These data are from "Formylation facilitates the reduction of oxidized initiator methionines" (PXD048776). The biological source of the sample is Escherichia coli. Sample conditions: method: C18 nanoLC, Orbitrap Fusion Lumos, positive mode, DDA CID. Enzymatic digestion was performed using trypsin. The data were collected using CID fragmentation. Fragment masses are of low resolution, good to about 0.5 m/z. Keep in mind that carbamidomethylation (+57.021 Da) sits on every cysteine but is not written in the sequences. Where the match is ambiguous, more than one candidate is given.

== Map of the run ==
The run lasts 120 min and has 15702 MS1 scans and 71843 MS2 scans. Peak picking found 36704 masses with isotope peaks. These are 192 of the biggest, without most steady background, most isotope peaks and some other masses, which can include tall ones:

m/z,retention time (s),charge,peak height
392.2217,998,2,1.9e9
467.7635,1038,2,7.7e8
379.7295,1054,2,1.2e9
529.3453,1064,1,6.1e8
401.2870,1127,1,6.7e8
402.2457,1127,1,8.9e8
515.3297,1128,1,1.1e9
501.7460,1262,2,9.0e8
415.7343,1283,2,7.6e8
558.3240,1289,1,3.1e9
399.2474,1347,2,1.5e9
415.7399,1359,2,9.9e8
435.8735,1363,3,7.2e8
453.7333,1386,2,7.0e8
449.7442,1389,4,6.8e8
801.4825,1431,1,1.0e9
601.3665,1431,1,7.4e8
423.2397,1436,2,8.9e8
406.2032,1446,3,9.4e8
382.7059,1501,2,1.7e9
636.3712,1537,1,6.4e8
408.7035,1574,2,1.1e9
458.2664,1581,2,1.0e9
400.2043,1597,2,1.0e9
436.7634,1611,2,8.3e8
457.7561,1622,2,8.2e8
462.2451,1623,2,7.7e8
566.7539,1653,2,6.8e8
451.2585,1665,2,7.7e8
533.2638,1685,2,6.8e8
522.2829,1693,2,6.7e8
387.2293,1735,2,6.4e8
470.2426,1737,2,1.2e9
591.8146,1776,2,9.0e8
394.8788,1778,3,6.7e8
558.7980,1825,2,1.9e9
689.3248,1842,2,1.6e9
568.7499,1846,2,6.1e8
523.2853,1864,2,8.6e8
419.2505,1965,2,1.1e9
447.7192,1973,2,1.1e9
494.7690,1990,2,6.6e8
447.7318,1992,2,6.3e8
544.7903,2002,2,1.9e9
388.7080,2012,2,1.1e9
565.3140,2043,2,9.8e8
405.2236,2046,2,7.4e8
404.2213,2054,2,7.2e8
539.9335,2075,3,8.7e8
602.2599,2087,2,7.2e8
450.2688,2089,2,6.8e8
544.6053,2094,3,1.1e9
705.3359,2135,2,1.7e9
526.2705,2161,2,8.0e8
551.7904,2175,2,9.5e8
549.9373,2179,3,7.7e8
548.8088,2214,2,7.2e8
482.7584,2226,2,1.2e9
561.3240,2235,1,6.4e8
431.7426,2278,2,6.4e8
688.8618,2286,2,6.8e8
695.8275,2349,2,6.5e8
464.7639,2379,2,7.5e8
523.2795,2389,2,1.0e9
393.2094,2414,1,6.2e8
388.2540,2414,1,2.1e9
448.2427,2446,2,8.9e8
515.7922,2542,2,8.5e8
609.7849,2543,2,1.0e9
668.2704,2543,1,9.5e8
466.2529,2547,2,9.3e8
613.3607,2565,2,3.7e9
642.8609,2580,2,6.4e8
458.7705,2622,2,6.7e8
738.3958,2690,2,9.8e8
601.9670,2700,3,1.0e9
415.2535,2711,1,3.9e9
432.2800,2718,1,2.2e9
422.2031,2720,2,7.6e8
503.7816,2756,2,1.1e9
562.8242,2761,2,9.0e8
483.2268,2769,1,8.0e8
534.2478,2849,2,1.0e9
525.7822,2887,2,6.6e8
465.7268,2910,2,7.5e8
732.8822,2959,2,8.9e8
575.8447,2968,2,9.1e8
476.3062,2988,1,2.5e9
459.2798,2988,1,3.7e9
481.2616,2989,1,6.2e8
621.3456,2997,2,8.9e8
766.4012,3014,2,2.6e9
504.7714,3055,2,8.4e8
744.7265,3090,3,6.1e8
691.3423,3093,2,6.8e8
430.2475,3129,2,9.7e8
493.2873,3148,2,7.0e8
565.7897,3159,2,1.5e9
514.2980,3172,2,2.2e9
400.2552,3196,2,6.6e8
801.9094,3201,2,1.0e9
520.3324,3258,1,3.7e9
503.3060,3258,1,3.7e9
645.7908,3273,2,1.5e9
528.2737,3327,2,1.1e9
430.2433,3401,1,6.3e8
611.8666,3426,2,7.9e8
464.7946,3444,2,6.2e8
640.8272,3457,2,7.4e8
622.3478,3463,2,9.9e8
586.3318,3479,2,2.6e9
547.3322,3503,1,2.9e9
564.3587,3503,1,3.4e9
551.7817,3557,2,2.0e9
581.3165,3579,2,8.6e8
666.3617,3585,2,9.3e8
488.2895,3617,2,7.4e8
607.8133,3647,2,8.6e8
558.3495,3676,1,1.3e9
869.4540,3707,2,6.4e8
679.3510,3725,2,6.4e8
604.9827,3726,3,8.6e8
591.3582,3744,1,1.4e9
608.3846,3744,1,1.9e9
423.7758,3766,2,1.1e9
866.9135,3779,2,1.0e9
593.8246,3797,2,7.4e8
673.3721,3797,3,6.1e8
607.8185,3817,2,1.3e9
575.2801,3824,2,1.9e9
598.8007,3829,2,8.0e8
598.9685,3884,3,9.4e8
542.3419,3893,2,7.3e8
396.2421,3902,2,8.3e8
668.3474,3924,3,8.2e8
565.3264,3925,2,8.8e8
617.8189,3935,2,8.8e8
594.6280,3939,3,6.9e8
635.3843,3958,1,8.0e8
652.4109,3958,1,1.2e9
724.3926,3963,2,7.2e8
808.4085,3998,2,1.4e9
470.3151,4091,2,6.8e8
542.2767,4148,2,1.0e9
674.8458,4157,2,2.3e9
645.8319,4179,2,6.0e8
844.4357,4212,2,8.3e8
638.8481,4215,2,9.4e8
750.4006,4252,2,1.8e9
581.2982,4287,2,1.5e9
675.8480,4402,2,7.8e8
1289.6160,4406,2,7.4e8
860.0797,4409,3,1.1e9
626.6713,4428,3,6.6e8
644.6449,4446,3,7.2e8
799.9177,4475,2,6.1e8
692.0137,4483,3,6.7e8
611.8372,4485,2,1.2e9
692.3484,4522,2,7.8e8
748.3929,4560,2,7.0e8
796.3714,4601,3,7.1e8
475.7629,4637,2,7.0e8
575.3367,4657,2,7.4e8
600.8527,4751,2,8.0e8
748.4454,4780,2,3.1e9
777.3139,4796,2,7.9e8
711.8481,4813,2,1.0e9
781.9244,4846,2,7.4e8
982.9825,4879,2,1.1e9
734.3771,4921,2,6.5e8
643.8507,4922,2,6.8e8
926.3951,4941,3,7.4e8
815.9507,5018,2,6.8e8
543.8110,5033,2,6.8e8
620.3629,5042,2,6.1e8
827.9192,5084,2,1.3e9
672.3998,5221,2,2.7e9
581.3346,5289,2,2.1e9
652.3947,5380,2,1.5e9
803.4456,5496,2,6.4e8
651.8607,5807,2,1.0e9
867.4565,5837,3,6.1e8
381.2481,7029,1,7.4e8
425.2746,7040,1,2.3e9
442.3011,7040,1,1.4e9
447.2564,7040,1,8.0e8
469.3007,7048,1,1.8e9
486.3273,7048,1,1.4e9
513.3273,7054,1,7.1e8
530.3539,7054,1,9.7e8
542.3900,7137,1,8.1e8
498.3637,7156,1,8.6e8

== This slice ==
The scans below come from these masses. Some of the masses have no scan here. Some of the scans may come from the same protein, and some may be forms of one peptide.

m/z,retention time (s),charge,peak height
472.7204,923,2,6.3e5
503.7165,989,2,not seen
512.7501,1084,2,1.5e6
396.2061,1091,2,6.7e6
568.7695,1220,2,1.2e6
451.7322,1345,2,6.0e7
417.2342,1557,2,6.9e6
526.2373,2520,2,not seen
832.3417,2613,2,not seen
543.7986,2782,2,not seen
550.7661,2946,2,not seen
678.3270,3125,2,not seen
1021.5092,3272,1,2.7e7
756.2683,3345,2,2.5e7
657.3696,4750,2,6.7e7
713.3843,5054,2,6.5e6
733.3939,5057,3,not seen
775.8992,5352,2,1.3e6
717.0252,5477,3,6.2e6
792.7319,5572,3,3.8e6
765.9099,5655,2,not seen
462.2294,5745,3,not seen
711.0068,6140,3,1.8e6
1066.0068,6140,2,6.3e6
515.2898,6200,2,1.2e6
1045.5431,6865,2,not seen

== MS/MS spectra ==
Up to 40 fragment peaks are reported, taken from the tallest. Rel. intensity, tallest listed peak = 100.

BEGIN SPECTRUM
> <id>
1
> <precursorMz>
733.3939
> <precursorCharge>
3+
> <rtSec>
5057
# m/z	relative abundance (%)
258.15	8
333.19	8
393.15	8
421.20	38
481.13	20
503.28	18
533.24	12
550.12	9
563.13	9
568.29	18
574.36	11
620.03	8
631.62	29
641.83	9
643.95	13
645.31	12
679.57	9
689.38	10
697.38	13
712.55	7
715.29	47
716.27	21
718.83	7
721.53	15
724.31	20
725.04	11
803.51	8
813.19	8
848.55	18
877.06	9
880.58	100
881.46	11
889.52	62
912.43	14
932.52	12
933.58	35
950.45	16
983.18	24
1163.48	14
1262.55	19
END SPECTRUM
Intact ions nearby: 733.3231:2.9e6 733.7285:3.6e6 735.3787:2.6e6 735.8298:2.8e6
Matched peaks: y(19)-H2O++ (880.58), y(19)++ (889.52), b(4) (421.20), b(20)++ (933.58), b(21)++ (983.18), b(18)++ (848.55), y(5) (503.28), b(12)-H2O++ (568.29), b(9) (912.43), y(14)++ (643.95), y(7) (645.31), y(10) (932.52), y(6) (574.36), b(19)++ (877.06), a(4) (393.15), b(17)++ (813.19), b(3) (258.15), y(3) (333.19)
Rank 1: SGLYPPPSLPSGLGTEAAGIVSK 0.90

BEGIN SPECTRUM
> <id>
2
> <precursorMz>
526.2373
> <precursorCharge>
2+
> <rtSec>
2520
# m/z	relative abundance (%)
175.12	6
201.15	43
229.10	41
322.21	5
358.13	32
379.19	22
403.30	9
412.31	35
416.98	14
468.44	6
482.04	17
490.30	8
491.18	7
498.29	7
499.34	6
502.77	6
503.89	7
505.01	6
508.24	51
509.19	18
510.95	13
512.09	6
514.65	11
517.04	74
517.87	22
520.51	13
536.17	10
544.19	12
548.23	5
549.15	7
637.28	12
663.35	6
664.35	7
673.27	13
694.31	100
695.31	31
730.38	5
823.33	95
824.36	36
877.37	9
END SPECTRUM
Matched peaks: y(6) (694.31), y(7) (823.33), precursor-H2O++ (517.04), y(4) (508.24), a(2) (201.15), b(2) (229.10), y(7) isotope (824.36), y(7)++ (412.31), b(3) (358.13), y(6) isotope (695.31), y(3) (379.19), y(4) isotope (509.19), b(6) (673.27), b(5) (544.19), y(5) (637.28), y(7)-H2O++ (403.30), b(8) (877.37), y(4)-H2O (490.30), y(1) (175.12), y(2) (322.21), b(7) (730.38)
Rank 1: DLEGEEGFR 0.99

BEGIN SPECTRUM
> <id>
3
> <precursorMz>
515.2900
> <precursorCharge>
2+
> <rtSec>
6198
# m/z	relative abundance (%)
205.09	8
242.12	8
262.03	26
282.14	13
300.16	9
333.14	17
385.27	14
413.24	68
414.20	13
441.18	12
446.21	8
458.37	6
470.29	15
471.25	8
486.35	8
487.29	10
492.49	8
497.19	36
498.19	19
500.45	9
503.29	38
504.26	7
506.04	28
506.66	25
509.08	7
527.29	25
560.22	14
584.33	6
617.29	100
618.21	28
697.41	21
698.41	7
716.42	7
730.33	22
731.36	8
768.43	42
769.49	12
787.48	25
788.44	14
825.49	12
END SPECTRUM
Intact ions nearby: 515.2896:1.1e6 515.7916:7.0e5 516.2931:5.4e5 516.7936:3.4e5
Matched peaks: y(7) (617.29), b(4) (413.24), b(9) (768.43), y(5) (503.29), y(7) isotope (618.21), y(2) (262.03), b(6) (527.29), y(8) (730.33), b(8) (697.41), y(3) (333.14), b(5) (470.29), a(4) (385.27), y(6) (560.22), b(4) isotope (414.20), b(3)-H2O (282.14), b(9) isotope (769.49), b(10) (825.49), b(3) (300.16), y(8) isotope (731.36), y(1) (205.09), y(4) (446.21), b(8) isotope (698.41), y(5) isotope (504.26), b(7) (584.33)
Rank 1: VSILGGGLAGW 0.99

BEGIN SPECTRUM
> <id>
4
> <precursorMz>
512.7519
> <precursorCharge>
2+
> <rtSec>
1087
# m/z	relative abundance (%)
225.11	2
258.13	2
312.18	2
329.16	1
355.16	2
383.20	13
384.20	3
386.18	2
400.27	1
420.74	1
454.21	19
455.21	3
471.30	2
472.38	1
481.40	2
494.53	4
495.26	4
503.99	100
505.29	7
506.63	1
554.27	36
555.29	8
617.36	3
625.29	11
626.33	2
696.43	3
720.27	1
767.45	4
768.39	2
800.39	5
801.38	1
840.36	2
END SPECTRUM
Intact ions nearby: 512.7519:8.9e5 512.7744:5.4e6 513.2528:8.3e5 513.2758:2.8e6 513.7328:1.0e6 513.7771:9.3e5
Matched peaks: precursor-H2O++ (503.99)
Rank 1: LATSSAEAM[+15.9949]K 0.60

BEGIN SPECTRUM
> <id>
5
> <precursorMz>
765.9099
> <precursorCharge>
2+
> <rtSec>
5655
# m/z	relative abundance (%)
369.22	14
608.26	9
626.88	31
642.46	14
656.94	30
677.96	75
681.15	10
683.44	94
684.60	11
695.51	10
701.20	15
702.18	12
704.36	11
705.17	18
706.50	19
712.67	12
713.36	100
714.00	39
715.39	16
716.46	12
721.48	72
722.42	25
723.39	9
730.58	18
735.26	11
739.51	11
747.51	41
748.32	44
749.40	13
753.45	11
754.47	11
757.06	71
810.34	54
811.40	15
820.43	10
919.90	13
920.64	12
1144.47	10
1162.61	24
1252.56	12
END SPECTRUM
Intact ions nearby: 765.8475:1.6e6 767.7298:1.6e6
Matched peaks: b(8) (721.48), precursor-H2O++ (757.06), y(8) (810.34), b(8) isotope (722.42), y(12) (1162.61), y(8) isotope (811.40), b(4) (369.22), y(12)-H2O (1144.47), b(7) (608.26)
Rank 1: AAILPAAISFEQAAAS 0.90

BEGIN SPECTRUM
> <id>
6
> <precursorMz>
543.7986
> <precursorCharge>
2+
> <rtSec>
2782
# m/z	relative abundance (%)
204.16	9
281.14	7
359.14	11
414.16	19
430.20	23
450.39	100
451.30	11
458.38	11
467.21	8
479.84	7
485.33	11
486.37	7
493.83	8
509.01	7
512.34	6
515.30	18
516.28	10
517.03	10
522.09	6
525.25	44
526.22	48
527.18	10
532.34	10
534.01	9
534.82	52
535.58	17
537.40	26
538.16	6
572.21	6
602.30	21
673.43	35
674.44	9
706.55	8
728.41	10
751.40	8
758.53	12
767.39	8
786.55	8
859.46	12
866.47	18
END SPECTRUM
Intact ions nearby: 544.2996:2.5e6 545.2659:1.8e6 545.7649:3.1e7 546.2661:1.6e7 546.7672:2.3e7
Matched peaks: precursor-H2O++ (534.82), y(7) (673.43), y(6) (602.30), b(5) (414.16), y(5) (515.30), y(4) (458.38), b(6) (485.33), y(3) (359.14), b(9) (728.41), y(7) isotope (674.44), y(8) (786.55), b(6)-H2O (467.21), y(10)++ (479.84), b(7) (572.21)
Rank 1: GAGDIASGVALR 0.99

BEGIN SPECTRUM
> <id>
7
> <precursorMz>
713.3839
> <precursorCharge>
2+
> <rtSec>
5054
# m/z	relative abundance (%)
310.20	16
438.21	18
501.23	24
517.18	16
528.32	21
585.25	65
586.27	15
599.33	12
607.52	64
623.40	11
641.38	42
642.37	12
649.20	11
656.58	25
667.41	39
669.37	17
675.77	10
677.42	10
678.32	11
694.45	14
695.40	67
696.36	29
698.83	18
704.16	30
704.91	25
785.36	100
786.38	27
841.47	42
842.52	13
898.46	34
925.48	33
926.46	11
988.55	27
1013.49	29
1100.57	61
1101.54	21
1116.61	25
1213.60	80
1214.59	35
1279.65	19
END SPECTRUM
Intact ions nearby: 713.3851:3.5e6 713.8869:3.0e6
Matched peaks: y(6) (785.36), y(10) (1213.60), y(4) (585.25), y(10)++ (607.52), y(9) (1100.57), b(6) (641.38), b(8) (841.47), y(10) isotope (1214.59), y(7) (898.46), precursor-H2O++ (704.16), y(8) (1013.49), y(6) isotope (786.38), b(9) (988.55), b(10) (1116.61), b(5) (528.32), y(9) isotope (1101.54), b(11) (1279.65), y(3) (438.21), y(2) (310.20), y(4) isotope (586.27), b(7)-H2O (694.45), b(8) isotope (842.52), b(6) isotope (642.37), b(6)-H2O (623.40)
Rank 1: LVLSDIAEFQYK 0.99

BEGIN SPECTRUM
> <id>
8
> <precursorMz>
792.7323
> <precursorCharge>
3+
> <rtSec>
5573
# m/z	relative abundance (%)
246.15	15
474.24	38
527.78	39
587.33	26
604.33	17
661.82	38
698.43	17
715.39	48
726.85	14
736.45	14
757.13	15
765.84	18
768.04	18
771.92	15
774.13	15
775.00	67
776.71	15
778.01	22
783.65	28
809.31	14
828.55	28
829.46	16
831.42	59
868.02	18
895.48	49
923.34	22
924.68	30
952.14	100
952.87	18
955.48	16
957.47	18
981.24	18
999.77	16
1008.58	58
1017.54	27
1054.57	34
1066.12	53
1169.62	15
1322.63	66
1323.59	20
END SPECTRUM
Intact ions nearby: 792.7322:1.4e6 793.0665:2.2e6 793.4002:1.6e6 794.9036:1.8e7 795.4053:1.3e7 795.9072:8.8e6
Matched peaks: b(17)++ (952.14), b(14)++ (775.00), b(12) (1322.63), b(15)++ (831.42), b(18)++ (1008.58), b(19)++ (1066.12), b(16)++ (895.48), y(6) (715.39), y(9)++ (527.78), y(4) (474.24), b(12)++ (661.82), y(9) (1054.57), y(16)++ (924.68), y(7) (828.55), y(17)++ (1017.54), y(5) (587.33), b(12) isotope (1323.59), y(13)++ (768.04), y(8) (957.47), y(15)++ (868.02), b(14)-H2O++ (765.84), b(11)++ (604.33), y(6)-NH3 (698.43), y(7) isotope (829.46), y(10) (1169.62), y(2) (246.15)
Rank 1: VGADWLAEHIDDPEIQIIDAR 0.99

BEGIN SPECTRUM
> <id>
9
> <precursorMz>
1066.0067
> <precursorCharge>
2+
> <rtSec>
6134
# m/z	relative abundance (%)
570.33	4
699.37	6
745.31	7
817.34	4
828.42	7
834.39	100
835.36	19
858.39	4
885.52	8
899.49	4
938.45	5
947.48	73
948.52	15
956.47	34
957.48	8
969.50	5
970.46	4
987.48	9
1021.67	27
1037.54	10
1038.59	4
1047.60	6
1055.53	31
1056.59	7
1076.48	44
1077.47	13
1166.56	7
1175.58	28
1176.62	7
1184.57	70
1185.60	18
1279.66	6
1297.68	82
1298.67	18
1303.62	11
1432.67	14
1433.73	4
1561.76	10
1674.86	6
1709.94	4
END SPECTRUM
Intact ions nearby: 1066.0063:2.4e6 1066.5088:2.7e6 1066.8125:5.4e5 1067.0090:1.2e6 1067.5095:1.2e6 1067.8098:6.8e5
Matched peaks: y(8) (834.39), b(12) (1297.68), y(9) (947.48), b(11) (1184.57), y(10) (1076.48), b(9) (956.47), b(10) (1055.53), y(11) (1175.58), y(8) isotope (835.36), b(12) isotope (1298.67), b(11) isotope (1185.60), y(9) isotope (948.52), y(14) (1432.67), y(10) isotope (1077.47), y(13) (1303.62), b(10)-H2O (1037.54), y(15) (1561.76), b(8) (885.52), b(9) isotope (957.48), b(7) (828.42), y(11) isotope (1176.62), b(11)-H2O (1166.56), b(10) isotope (1056.59), b(12)-H2O (1279.66), b(6) (699.37), y(16) (1674.86), b(9)-H2O (938.45), y(14) isotope (1433.73), b(5) (570.33), b(10)-H2O isotope (1038.59), y(8)-NH3 (817.34), b(16) (1709.94)
Rank 1: DDLLLEEGAVELPEGEFNAA 0.99

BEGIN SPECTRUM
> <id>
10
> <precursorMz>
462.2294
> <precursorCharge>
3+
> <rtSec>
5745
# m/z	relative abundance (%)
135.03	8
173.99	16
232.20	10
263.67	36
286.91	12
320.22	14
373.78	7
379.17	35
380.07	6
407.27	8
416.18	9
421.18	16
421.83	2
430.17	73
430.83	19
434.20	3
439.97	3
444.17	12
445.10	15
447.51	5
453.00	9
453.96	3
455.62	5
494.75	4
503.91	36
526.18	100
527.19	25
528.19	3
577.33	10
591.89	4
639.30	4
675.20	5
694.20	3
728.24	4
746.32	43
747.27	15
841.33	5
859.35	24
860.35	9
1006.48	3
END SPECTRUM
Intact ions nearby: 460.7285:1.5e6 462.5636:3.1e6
Matched peaks: y(4) (526.18), b(8)++ (430.17), b(7) (746.32), b(9)++ (503.91), y(4)++ (263.67), y(3) (379.17), y(4) isotope (527.19), b(8) (859.35), b(8)-H2O++ (421.18), b(7) isotope (747.27), y(5)++ (320.22), b(10)++ (577.33), y(2) (232.20), b(8) isotope (860.35), b(7)++ (373.78), y(3) isotope (380.07), b(8)-H2O (841.33), b(6) (675.20), b(7)-H2O (728.24), y(5) (639.30), y(10)++ (591.89), b(9)-H2O++ (494.75), b(9) (1006.48)
Rank 1: TTDELDAIFFGR 0.99

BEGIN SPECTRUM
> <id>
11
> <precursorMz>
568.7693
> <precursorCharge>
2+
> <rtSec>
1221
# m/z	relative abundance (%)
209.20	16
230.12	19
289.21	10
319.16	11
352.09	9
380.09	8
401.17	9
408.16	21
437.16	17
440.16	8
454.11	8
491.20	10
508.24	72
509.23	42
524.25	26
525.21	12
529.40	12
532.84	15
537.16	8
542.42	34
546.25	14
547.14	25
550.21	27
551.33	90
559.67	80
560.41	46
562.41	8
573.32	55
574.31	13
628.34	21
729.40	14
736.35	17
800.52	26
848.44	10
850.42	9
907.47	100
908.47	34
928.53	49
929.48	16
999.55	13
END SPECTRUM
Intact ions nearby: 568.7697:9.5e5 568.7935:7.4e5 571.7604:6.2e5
Matched peaks: y(8) (907.47), precursor-H2O++ (559.67), y(5) (573.32), y(8) isotope (908.47), b(5)-NH3 (547.14), b(2) (230.12), y(6) (736.35), b(5)-H2O (546.25), y(5) isotope (574.31), y(7) (850.42), b(4) (401.17), y(8)++ (454.11)
Rank 1: TQGNYPATER 0.90

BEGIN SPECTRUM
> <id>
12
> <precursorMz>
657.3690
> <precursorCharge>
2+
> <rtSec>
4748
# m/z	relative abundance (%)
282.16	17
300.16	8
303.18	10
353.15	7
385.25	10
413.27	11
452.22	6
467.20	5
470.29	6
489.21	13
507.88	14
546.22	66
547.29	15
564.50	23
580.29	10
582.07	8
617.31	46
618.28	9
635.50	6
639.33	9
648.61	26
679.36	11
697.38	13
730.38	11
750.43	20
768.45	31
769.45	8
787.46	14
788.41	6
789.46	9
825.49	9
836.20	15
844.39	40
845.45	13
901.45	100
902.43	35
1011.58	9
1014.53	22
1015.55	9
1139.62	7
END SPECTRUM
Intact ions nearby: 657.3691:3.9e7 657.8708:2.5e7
Relative to scan 3, this peptide measures about 284.16 Da heavier. Shared peaks include that scan's b(3), b(4), b(5), b(8), b(9) and b(10). Moved by the same mass: scan 3's y(1) to 489.21 (y(3) here), y(2) to 546.22 (y(4) here), y(3) to 617.31 (y(5) here), y(4) to 730.38 (y(6) here), y(5) to 787.46 (y(7) here).
Matched peaks: y(9) (901.45), y(4) (546.22), y(5) (617.31), y(8) (844.39), y(9) isotope (902.43), b(9) (768.45), precursor-H2O++ (648.61), y(11)++ (564.50), y(10) (1014.53), b(9)-H2O (750.43), b(3)-H2O (282.16), y(4) isotope (547.29), y(7) (787.46), y(10)++ (507.88), y(8) isotope (845.45), b(8) (697.38), y(3) (489.21), b(4) (413.27), b(8)-H2O (679.36), y(6) (730.38), a(4) (385.25), y(2) (303.18), y(5) isotope (618.28), y(10) isotope (1015.55), b(11) (1011.58), b(10) (825.49), b(3) (300.16), b(9) isotope (769.45), b(12) (1139.62), y(7) isotope (788.41), b(5) (470.29), b(5)-H2O (452.22)
Rank 1: VSILGGGLAGWQR 0.99

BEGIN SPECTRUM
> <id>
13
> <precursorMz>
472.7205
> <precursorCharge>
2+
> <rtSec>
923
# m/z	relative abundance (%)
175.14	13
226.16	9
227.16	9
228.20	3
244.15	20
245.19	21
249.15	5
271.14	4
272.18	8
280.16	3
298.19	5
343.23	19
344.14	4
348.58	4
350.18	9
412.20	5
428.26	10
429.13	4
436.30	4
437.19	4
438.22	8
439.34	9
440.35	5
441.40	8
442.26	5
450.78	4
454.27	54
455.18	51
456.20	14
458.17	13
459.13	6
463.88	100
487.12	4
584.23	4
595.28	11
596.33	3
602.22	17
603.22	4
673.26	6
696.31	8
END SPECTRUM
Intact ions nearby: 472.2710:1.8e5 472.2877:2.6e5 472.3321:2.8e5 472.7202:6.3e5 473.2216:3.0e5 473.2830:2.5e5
Matched peaks: precursor-H2O++ (463.88), b(4)++ (244.15), y(3) (343.23), b(5) (602.22), y(4) (458.17), y(1) (175.14), y(5) (595.28), b(3) (350.18), y(6) (696.31), y(2) (272.18), b(6) (673.26), b(2) (249.15), y(5)++ (298.19), b(5)-H2O (584.23), b(5) isotope (603.22), b(4) (487.12), y(5) isotope (596.33)
Rank 1: [-17.0265]-QHTHDAPR 0.99

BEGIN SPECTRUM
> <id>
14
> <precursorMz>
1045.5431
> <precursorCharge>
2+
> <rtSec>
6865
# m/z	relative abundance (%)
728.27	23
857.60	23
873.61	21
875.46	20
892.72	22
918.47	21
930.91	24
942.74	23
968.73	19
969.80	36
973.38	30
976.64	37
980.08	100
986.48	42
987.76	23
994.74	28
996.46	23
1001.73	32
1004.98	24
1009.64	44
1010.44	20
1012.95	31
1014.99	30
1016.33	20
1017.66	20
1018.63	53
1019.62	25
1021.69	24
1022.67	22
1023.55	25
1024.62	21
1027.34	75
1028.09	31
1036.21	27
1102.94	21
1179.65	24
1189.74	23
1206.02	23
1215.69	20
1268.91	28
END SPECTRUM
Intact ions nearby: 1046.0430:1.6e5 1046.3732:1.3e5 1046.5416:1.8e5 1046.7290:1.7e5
Matched peaks: y(9) (986.48), b(9) (976.64), b(7) (728.27), y(8) (873.61), y(11) (1215.69), b(8) (875.46)
Rank 1: EQGINSVFTQLSEQGIQVL 0.65

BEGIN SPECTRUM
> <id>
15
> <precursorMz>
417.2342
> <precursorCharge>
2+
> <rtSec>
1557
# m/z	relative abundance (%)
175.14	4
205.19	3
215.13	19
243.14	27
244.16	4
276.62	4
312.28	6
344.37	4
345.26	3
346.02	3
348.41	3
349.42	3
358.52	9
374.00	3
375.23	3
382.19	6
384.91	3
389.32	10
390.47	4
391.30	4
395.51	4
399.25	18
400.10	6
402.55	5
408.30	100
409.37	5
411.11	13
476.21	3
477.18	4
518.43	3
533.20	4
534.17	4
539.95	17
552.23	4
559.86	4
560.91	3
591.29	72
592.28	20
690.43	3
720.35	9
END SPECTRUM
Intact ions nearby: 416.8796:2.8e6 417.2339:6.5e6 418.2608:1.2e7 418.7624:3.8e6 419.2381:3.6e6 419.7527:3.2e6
Matched peaks: precursor-H2O++ (408.30), y(5) (591.29), b(2) (243.14), y(5) isotope (592.28), a(2) (215.13), y(3) (389.32), y(6) (720.35)
Rank 1: LETTIEK 0.90

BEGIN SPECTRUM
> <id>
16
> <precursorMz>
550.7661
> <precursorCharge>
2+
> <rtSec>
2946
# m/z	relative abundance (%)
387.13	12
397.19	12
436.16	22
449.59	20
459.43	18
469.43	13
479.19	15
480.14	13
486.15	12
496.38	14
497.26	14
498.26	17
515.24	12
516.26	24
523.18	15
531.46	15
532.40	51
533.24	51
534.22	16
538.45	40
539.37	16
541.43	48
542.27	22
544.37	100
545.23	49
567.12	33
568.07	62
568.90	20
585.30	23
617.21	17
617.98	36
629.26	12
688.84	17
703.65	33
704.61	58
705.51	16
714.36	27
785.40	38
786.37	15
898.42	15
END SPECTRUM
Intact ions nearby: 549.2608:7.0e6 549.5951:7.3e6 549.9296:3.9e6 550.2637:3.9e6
Compared with scan 7, the neutral mass is about 325.24 Da lighter. Recurring here: scan 7's y(4), y(6) and y(7). Shifted by that mass: that scan's b(8) to 516.26 (b(5) here).
Matched peaks: precursor-H2O++ (541.43), y(6) (785.40), y(5) (714.36), b(5) (516.26), y(4) (585.30), y(6) isotope (786.37), y(7) (898.42), b(4) (387.13)
Rank 1: SDIAEFQYK 0.99

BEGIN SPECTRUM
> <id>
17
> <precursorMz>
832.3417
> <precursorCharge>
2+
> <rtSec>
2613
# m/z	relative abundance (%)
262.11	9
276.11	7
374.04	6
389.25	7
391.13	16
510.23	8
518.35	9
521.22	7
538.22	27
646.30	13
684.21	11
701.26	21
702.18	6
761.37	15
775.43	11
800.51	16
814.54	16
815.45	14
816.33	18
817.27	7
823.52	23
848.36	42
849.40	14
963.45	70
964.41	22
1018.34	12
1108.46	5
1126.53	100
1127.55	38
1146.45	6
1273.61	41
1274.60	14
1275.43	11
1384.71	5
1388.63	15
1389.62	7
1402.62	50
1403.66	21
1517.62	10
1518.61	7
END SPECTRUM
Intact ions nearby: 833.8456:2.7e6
Matched peaks: y(9) (1126.53), y(8) (963.45), y(11) (1402.62), y(7) (848.36), y(10) (1273.61), y(9) isotope (1127.55), b(4) (538.22), precursor-H2O++ (823.52), y(8) isotope (964.41), b(5) (701.26), y(11) isotope (1403.66), b(6) (816.33), b(3) (391.13), b(11) (1388.63), y(6) (761.37), y(10) isotope (1274.60), y(7) isotope (849.40), y(5) (646.30), b(8) (1018.34), b(5)-NH3 (684.21), y(12)++ (775.43), b(12) (1517.62), y(4) (518.35), b(2) (262.11), a(4) (510.23), y(3) (389.25), b(11) isotope (1389.62), y(2) (276.11), b(4)-NH3 (521.22), b(12) isotope (1518.61), b(6) isotope (817.27), b(9) (1146.45), b(5) isotope (702.18), b(3)-NH3 (374.04), y(9)-H2O (1108.46), y(11)-H2O (1384.71)
Rank 1: NM[+15.9949]EFYDSDQEIEK 0.99

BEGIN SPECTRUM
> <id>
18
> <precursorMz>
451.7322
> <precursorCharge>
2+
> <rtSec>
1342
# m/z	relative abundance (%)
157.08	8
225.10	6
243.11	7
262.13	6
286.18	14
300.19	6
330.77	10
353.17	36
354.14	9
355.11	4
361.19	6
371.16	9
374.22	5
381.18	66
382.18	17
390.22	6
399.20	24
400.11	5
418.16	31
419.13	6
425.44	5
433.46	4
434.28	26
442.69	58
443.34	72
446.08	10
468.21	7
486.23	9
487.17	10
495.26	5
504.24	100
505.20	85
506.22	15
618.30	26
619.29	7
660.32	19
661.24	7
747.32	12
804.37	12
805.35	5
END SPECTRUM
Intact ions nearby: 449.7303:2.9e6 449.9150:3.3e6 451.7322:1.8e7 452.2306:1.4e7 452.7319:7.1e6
Matched peaks: y(4) (504.24), b(4)-H2O (381.18), precursor-H2O++ (442.69), b(4) (399.20), y(6) (660.32), b(4)-H2O isotope (382.18), y(4)-NH3 (487.17), y(6)++ (330.77), a(4) (371.16), y(4)-H2O (486.23), b(2) (243.11), y(6) isotope (661.24), b(2)-H2O (225.10), y(2) (262.13), b(3) (300.19), y(3) (390.22), b(4) isotope (400.11), b(5)-H2O (495.26)
Rank 1: ELGVNQDK 0.99

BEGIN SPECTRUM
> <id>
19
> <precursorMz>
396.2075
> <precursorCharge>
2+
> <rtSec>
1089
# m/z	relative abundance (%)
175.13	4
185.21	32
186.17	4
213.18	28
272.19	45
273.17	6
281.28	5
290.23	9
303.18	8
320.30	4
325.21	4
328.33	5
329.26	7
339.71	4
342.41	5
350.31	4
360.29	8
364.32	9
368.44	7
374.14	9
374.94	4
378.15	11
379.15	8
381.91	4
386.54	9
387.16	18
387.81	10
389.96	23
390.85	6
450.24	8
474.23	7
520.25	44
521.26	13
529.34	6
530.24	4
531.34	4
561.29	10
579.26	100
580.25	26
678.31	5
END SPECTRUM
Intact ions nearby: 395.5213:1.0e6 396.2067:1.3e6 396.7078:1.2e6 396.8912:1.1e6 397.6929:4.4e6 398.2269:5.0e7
Matched peaks: y(5) (579.26), a(2) (185.21), b(2) (213.18), y(5) isotope (580.25), precursor-H2O++ (387.16), y(5)-H2O (561.29), y(5)++ (290.23), y(4) (450.24), y(3) (303.18), y(6) (678.31), b(3) (342.41), y(6)++ (339.71), y(1) (175.13)
Rank 1: LVEM[+15.9949]GAR 0.99

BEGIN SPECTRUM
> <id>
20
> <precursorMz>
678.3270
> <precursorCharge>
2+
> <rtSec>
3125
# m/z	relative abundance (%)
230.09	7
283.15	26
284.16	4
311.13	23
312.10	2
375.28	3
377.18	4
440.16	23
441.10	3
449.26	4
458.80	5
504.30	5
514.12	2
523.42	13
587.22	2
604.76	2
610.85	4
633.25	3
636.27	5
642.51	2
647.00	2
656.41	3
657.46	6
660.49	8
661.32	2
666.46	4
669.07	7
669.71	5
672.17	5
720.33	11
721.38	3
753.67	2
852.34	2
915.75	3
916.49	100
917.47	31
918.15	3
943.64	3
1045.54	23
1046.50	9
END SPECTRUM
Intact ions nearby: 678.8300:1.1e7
Matched peaks: y(8) (916.49), y(8) isotope (917.47), a(2) (283.15), y(9) (1045.54), b(3) (440.16), b(2) (311.13), y(9)++ (523.42), y(6) (720.33), y(9) isotope (1046.50), b(5) (636.27), y(4) (504.30), y(8)++ (458.80), y(5) (633.25), b(3) isotope (441.10), y(3) (375.28), y(6) isotope (721.38), y(10)++ (604.76), b(7) (852.34)
Rank 1: FYEPVSEESIR 0.99

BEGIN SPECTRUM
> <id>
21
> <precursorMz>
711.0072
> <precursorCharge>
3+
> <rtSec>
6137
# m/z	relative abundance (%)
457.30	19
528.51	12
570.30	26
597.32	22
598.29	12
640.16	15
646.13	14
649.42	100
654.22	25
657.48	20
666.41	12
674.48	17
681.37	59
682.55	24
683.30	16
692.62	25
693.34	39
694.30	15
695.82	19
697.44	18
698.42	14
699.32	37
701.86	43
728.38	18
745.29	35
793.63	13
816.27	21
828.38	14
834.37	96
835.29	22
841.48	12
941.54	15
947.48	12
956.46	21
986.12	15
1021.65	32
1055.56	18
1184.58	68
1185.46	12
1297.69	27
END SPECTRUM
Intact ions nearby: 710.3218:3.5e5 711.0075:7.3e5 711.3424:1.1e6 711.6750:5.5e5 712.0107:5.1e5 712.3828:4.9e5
Same neutral mass as scan 9, at another charge and at about the same time. Shared peaks include that scan's b(6), b(7), b(9), b(10), b(11), b(12), y(8) and y(9).
Matched peaks: b(12)++ (649.42), y(8) (834.37), b(11) (1184.58), b(6)-H2O (681.37), b(6) (699.32), b(19)++ (1021.65), b(12) (1297.69), b(5) (570.30), b(6)-H2O isotope (682.55), y(8) isotope (835.29), y(8)-H2O (816.27), b(9) (956.46), b(4) (457.30), b(10) (1055.56), b(18)++ (986.12), b(7) (828.38), b(10)++ (528.51), y(9) (947.48), b(11) isotope (1185.46)
Rank 1: DDLLLEEGAVELPEGEFNAA 0.90

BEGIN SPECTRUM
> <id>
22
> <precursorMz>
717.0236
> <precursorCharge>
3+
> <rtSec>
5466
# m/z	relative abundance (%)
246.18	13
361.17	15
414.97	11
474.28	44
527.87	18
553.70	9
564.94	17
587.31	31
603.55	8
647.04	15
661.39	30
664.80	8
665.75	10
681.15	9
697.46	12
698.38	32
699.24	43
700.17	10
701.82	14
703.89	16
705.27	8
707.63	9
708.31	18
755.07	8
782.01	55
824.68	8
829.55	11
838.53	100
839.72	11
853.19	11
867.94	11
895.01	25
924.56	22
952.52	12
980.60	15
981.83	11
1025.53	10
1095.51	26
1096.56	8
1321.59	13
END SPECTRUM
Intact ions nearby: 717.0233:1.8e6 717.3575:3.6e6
Relative to scan 8, the neutral mass is about 227.13 Da lighter. The peaks in common include that scan's y(2), y(4), y(5), y(9)++, y(15)++ and y(16)++. Shifted by that mass, divided by the ion's charge: scan 8's b(12) to 1095.51 (b(9) here), b(14)++ to 661.39 (b(11)++ here), b(16)++ to 782.01 (b(13)++ here), b(17)++ to 838.53 (b(14)++ here), b(18)++ to 895.01 (b(15)++ here).
Matched peaks: b(14)++ (838.53), b(13)++ (782.01), y(4) (474.28), y(12)++ (699.24), y(6)-NH3 (698.38), y(5) (587.31), b(11)++ (661.39), b(9) (1095.51), b(15)++ (895.01), y(16)++ (924.56), y(9)++ (527.87), y(3) (361.17), b(8) (980.60), b(11) (1321.59), y(2) (246.18), y(6)-H2O (697.46), b(16)++ or a(8) (952.52), b(14)-H2O++ (829.55), y(15)++ (867.94), y(7)++ (414.97), b(9) isotope (1096.56)
Rank 1: DWLAEHIDDPEIQIIDAR 0.99

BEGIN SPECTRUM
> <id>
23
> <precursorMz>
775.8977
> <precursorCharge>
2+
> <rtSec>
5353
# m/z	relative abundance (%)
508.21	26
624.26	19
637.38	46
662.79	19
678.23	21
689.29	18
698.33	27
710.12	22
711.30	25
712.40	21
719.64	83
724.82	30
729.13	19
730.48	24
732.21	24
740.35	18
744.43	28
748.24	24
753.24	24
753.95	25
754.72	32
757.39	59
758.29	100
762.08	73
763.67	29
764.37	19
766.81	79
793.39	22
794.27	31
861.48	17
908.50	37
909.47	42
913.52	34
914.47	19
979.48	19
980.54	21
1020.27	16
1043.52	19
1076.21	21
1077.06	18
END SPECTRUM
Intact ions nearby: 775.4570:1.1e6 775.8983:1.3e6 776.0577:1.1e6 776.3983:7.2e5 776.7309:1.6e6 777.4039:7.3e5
Matched peaks: no ion series assigned
Rank 1: not identified

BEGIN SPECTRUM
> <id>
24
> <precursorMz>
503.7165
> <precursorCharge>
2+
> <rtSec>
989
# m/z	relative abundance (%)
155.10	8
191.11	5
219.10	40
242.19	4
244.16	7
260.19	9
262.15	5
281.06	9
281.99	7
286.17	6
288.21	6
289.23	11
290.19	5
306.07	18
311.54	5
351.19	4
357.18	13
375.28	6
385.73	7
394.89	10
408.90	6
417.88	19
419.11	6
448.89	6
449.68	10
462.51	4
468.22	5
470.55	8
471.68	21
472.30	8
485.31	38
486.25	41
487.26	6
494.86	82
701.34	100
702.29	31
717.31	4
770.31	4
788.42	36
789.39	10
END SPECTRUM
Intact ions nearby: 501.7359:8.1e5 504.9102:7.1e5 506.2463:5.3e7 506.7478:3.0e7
Matched peaks: y(6) (701.34), precursor-H2O++ (494.86), b(2) (219.10), y(7) (788.42), y(6) isotope (702.29), b(3) (306.07), y(7) isotope (789.39), y(7)++ (394.89), a(4) (375.28), b(3)-H2O (288.21), a(2) (191.11), y(7)-H2O (770.31), y(6)++ (351.19), b(7) (717.31)
Rank 1: M[+15.9949]ASPGQEDR 0.98

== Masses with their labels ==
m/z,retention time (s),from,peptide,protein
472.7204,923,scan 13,[-17.0265]-QHTHDAPR,iscR
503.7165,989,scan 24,M[+15.9949]ASPGQEDR,sseA
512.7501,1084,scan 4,LATSSAEAM[+15.9949]K (uncertain),"yqeB, if the peptide is right"
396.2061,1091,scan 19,LVEM[+15.9949]GAR,fadJ
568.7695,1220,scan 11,TQGNYPATER,fadJ
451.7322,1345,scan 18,ELGVNQDK,sseA
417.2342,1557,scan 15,LETTIEK,aroK
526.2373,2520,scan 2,DLEGEEGFR,aroK
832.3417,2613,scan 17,NM[+15.9949]EFYDSDQEIEK,aroK
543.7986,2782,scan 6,GAGDIASGVALR,yqeB
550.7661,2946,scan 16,SDIAEFQYK,rfbC
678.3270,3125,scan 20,FYEPVSEESIR,msrB
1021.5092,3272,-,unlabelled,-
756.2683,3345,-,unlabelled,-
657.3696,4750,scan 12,VSILGGGLAGWQR,sseA
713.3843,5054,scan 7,LVLSDIAEFQYK,rfbC
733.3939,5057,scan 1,SGLYPPPSLPSGLGTEAAGIVSK,qorA
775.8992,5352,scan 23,unlabelled,-
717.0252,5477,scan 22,DWLAEHIDDPEIQIIDAR,sseA
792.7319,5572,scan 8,VGADWLAEHIDDPEIQIIDAR,sseA
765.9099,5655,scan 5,AAILPAAISFEQAAAS,qorA
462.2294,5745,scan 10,TTDELDAIFFGR,sseA
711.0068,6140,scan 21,DDLLLEEGAVELPEGEFNAA,sseA
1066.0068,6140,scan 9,DDLLLEEGAVELPEGEFNAA,sseA
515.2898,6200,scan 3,VSILGGGLAGW,sseA
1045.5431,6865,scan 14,EQGINSVFTQLSEQGIQVL (uncertain),"yadG, if the peptide is right"

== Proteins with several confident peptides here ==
- Scans 1 and 5: 2 peptides of Quinone oxidoreductase 1 (qorA, P28304). These scans cover residues 49-71 and 106-121 of its 327 residues.
- Scans 2, 15 and 17: 3 peptides of Shikimate kinase 1 (aroK, P0A6D9). These scans cover residues 29-41, 52-60 and 103-109 of its 173 residues.
- Scans 3, 8, 9, 10, 12, 18, 21, 22 and 24: 8 peptides of 3-mercaptopyruvate sulfurtransferase (sseA, P58388). These scans cover residues 7-36, 81-88, 116-148 and 215-226 of its 281 residues.
- Scans 7 and 16: 2 peptides of dTDP-4-dehydrorhamnose 3,5-epimerase (rfbC, P37745). These scans cover residues 122-133 of its 185 residues.
- Scans 11 and 19: 2 peptides of Fatty acid oxidation complex subunit alpha (fadJ, Q8XCP2). These scans cover residues 240-249 and 695-701 of its 714 residues.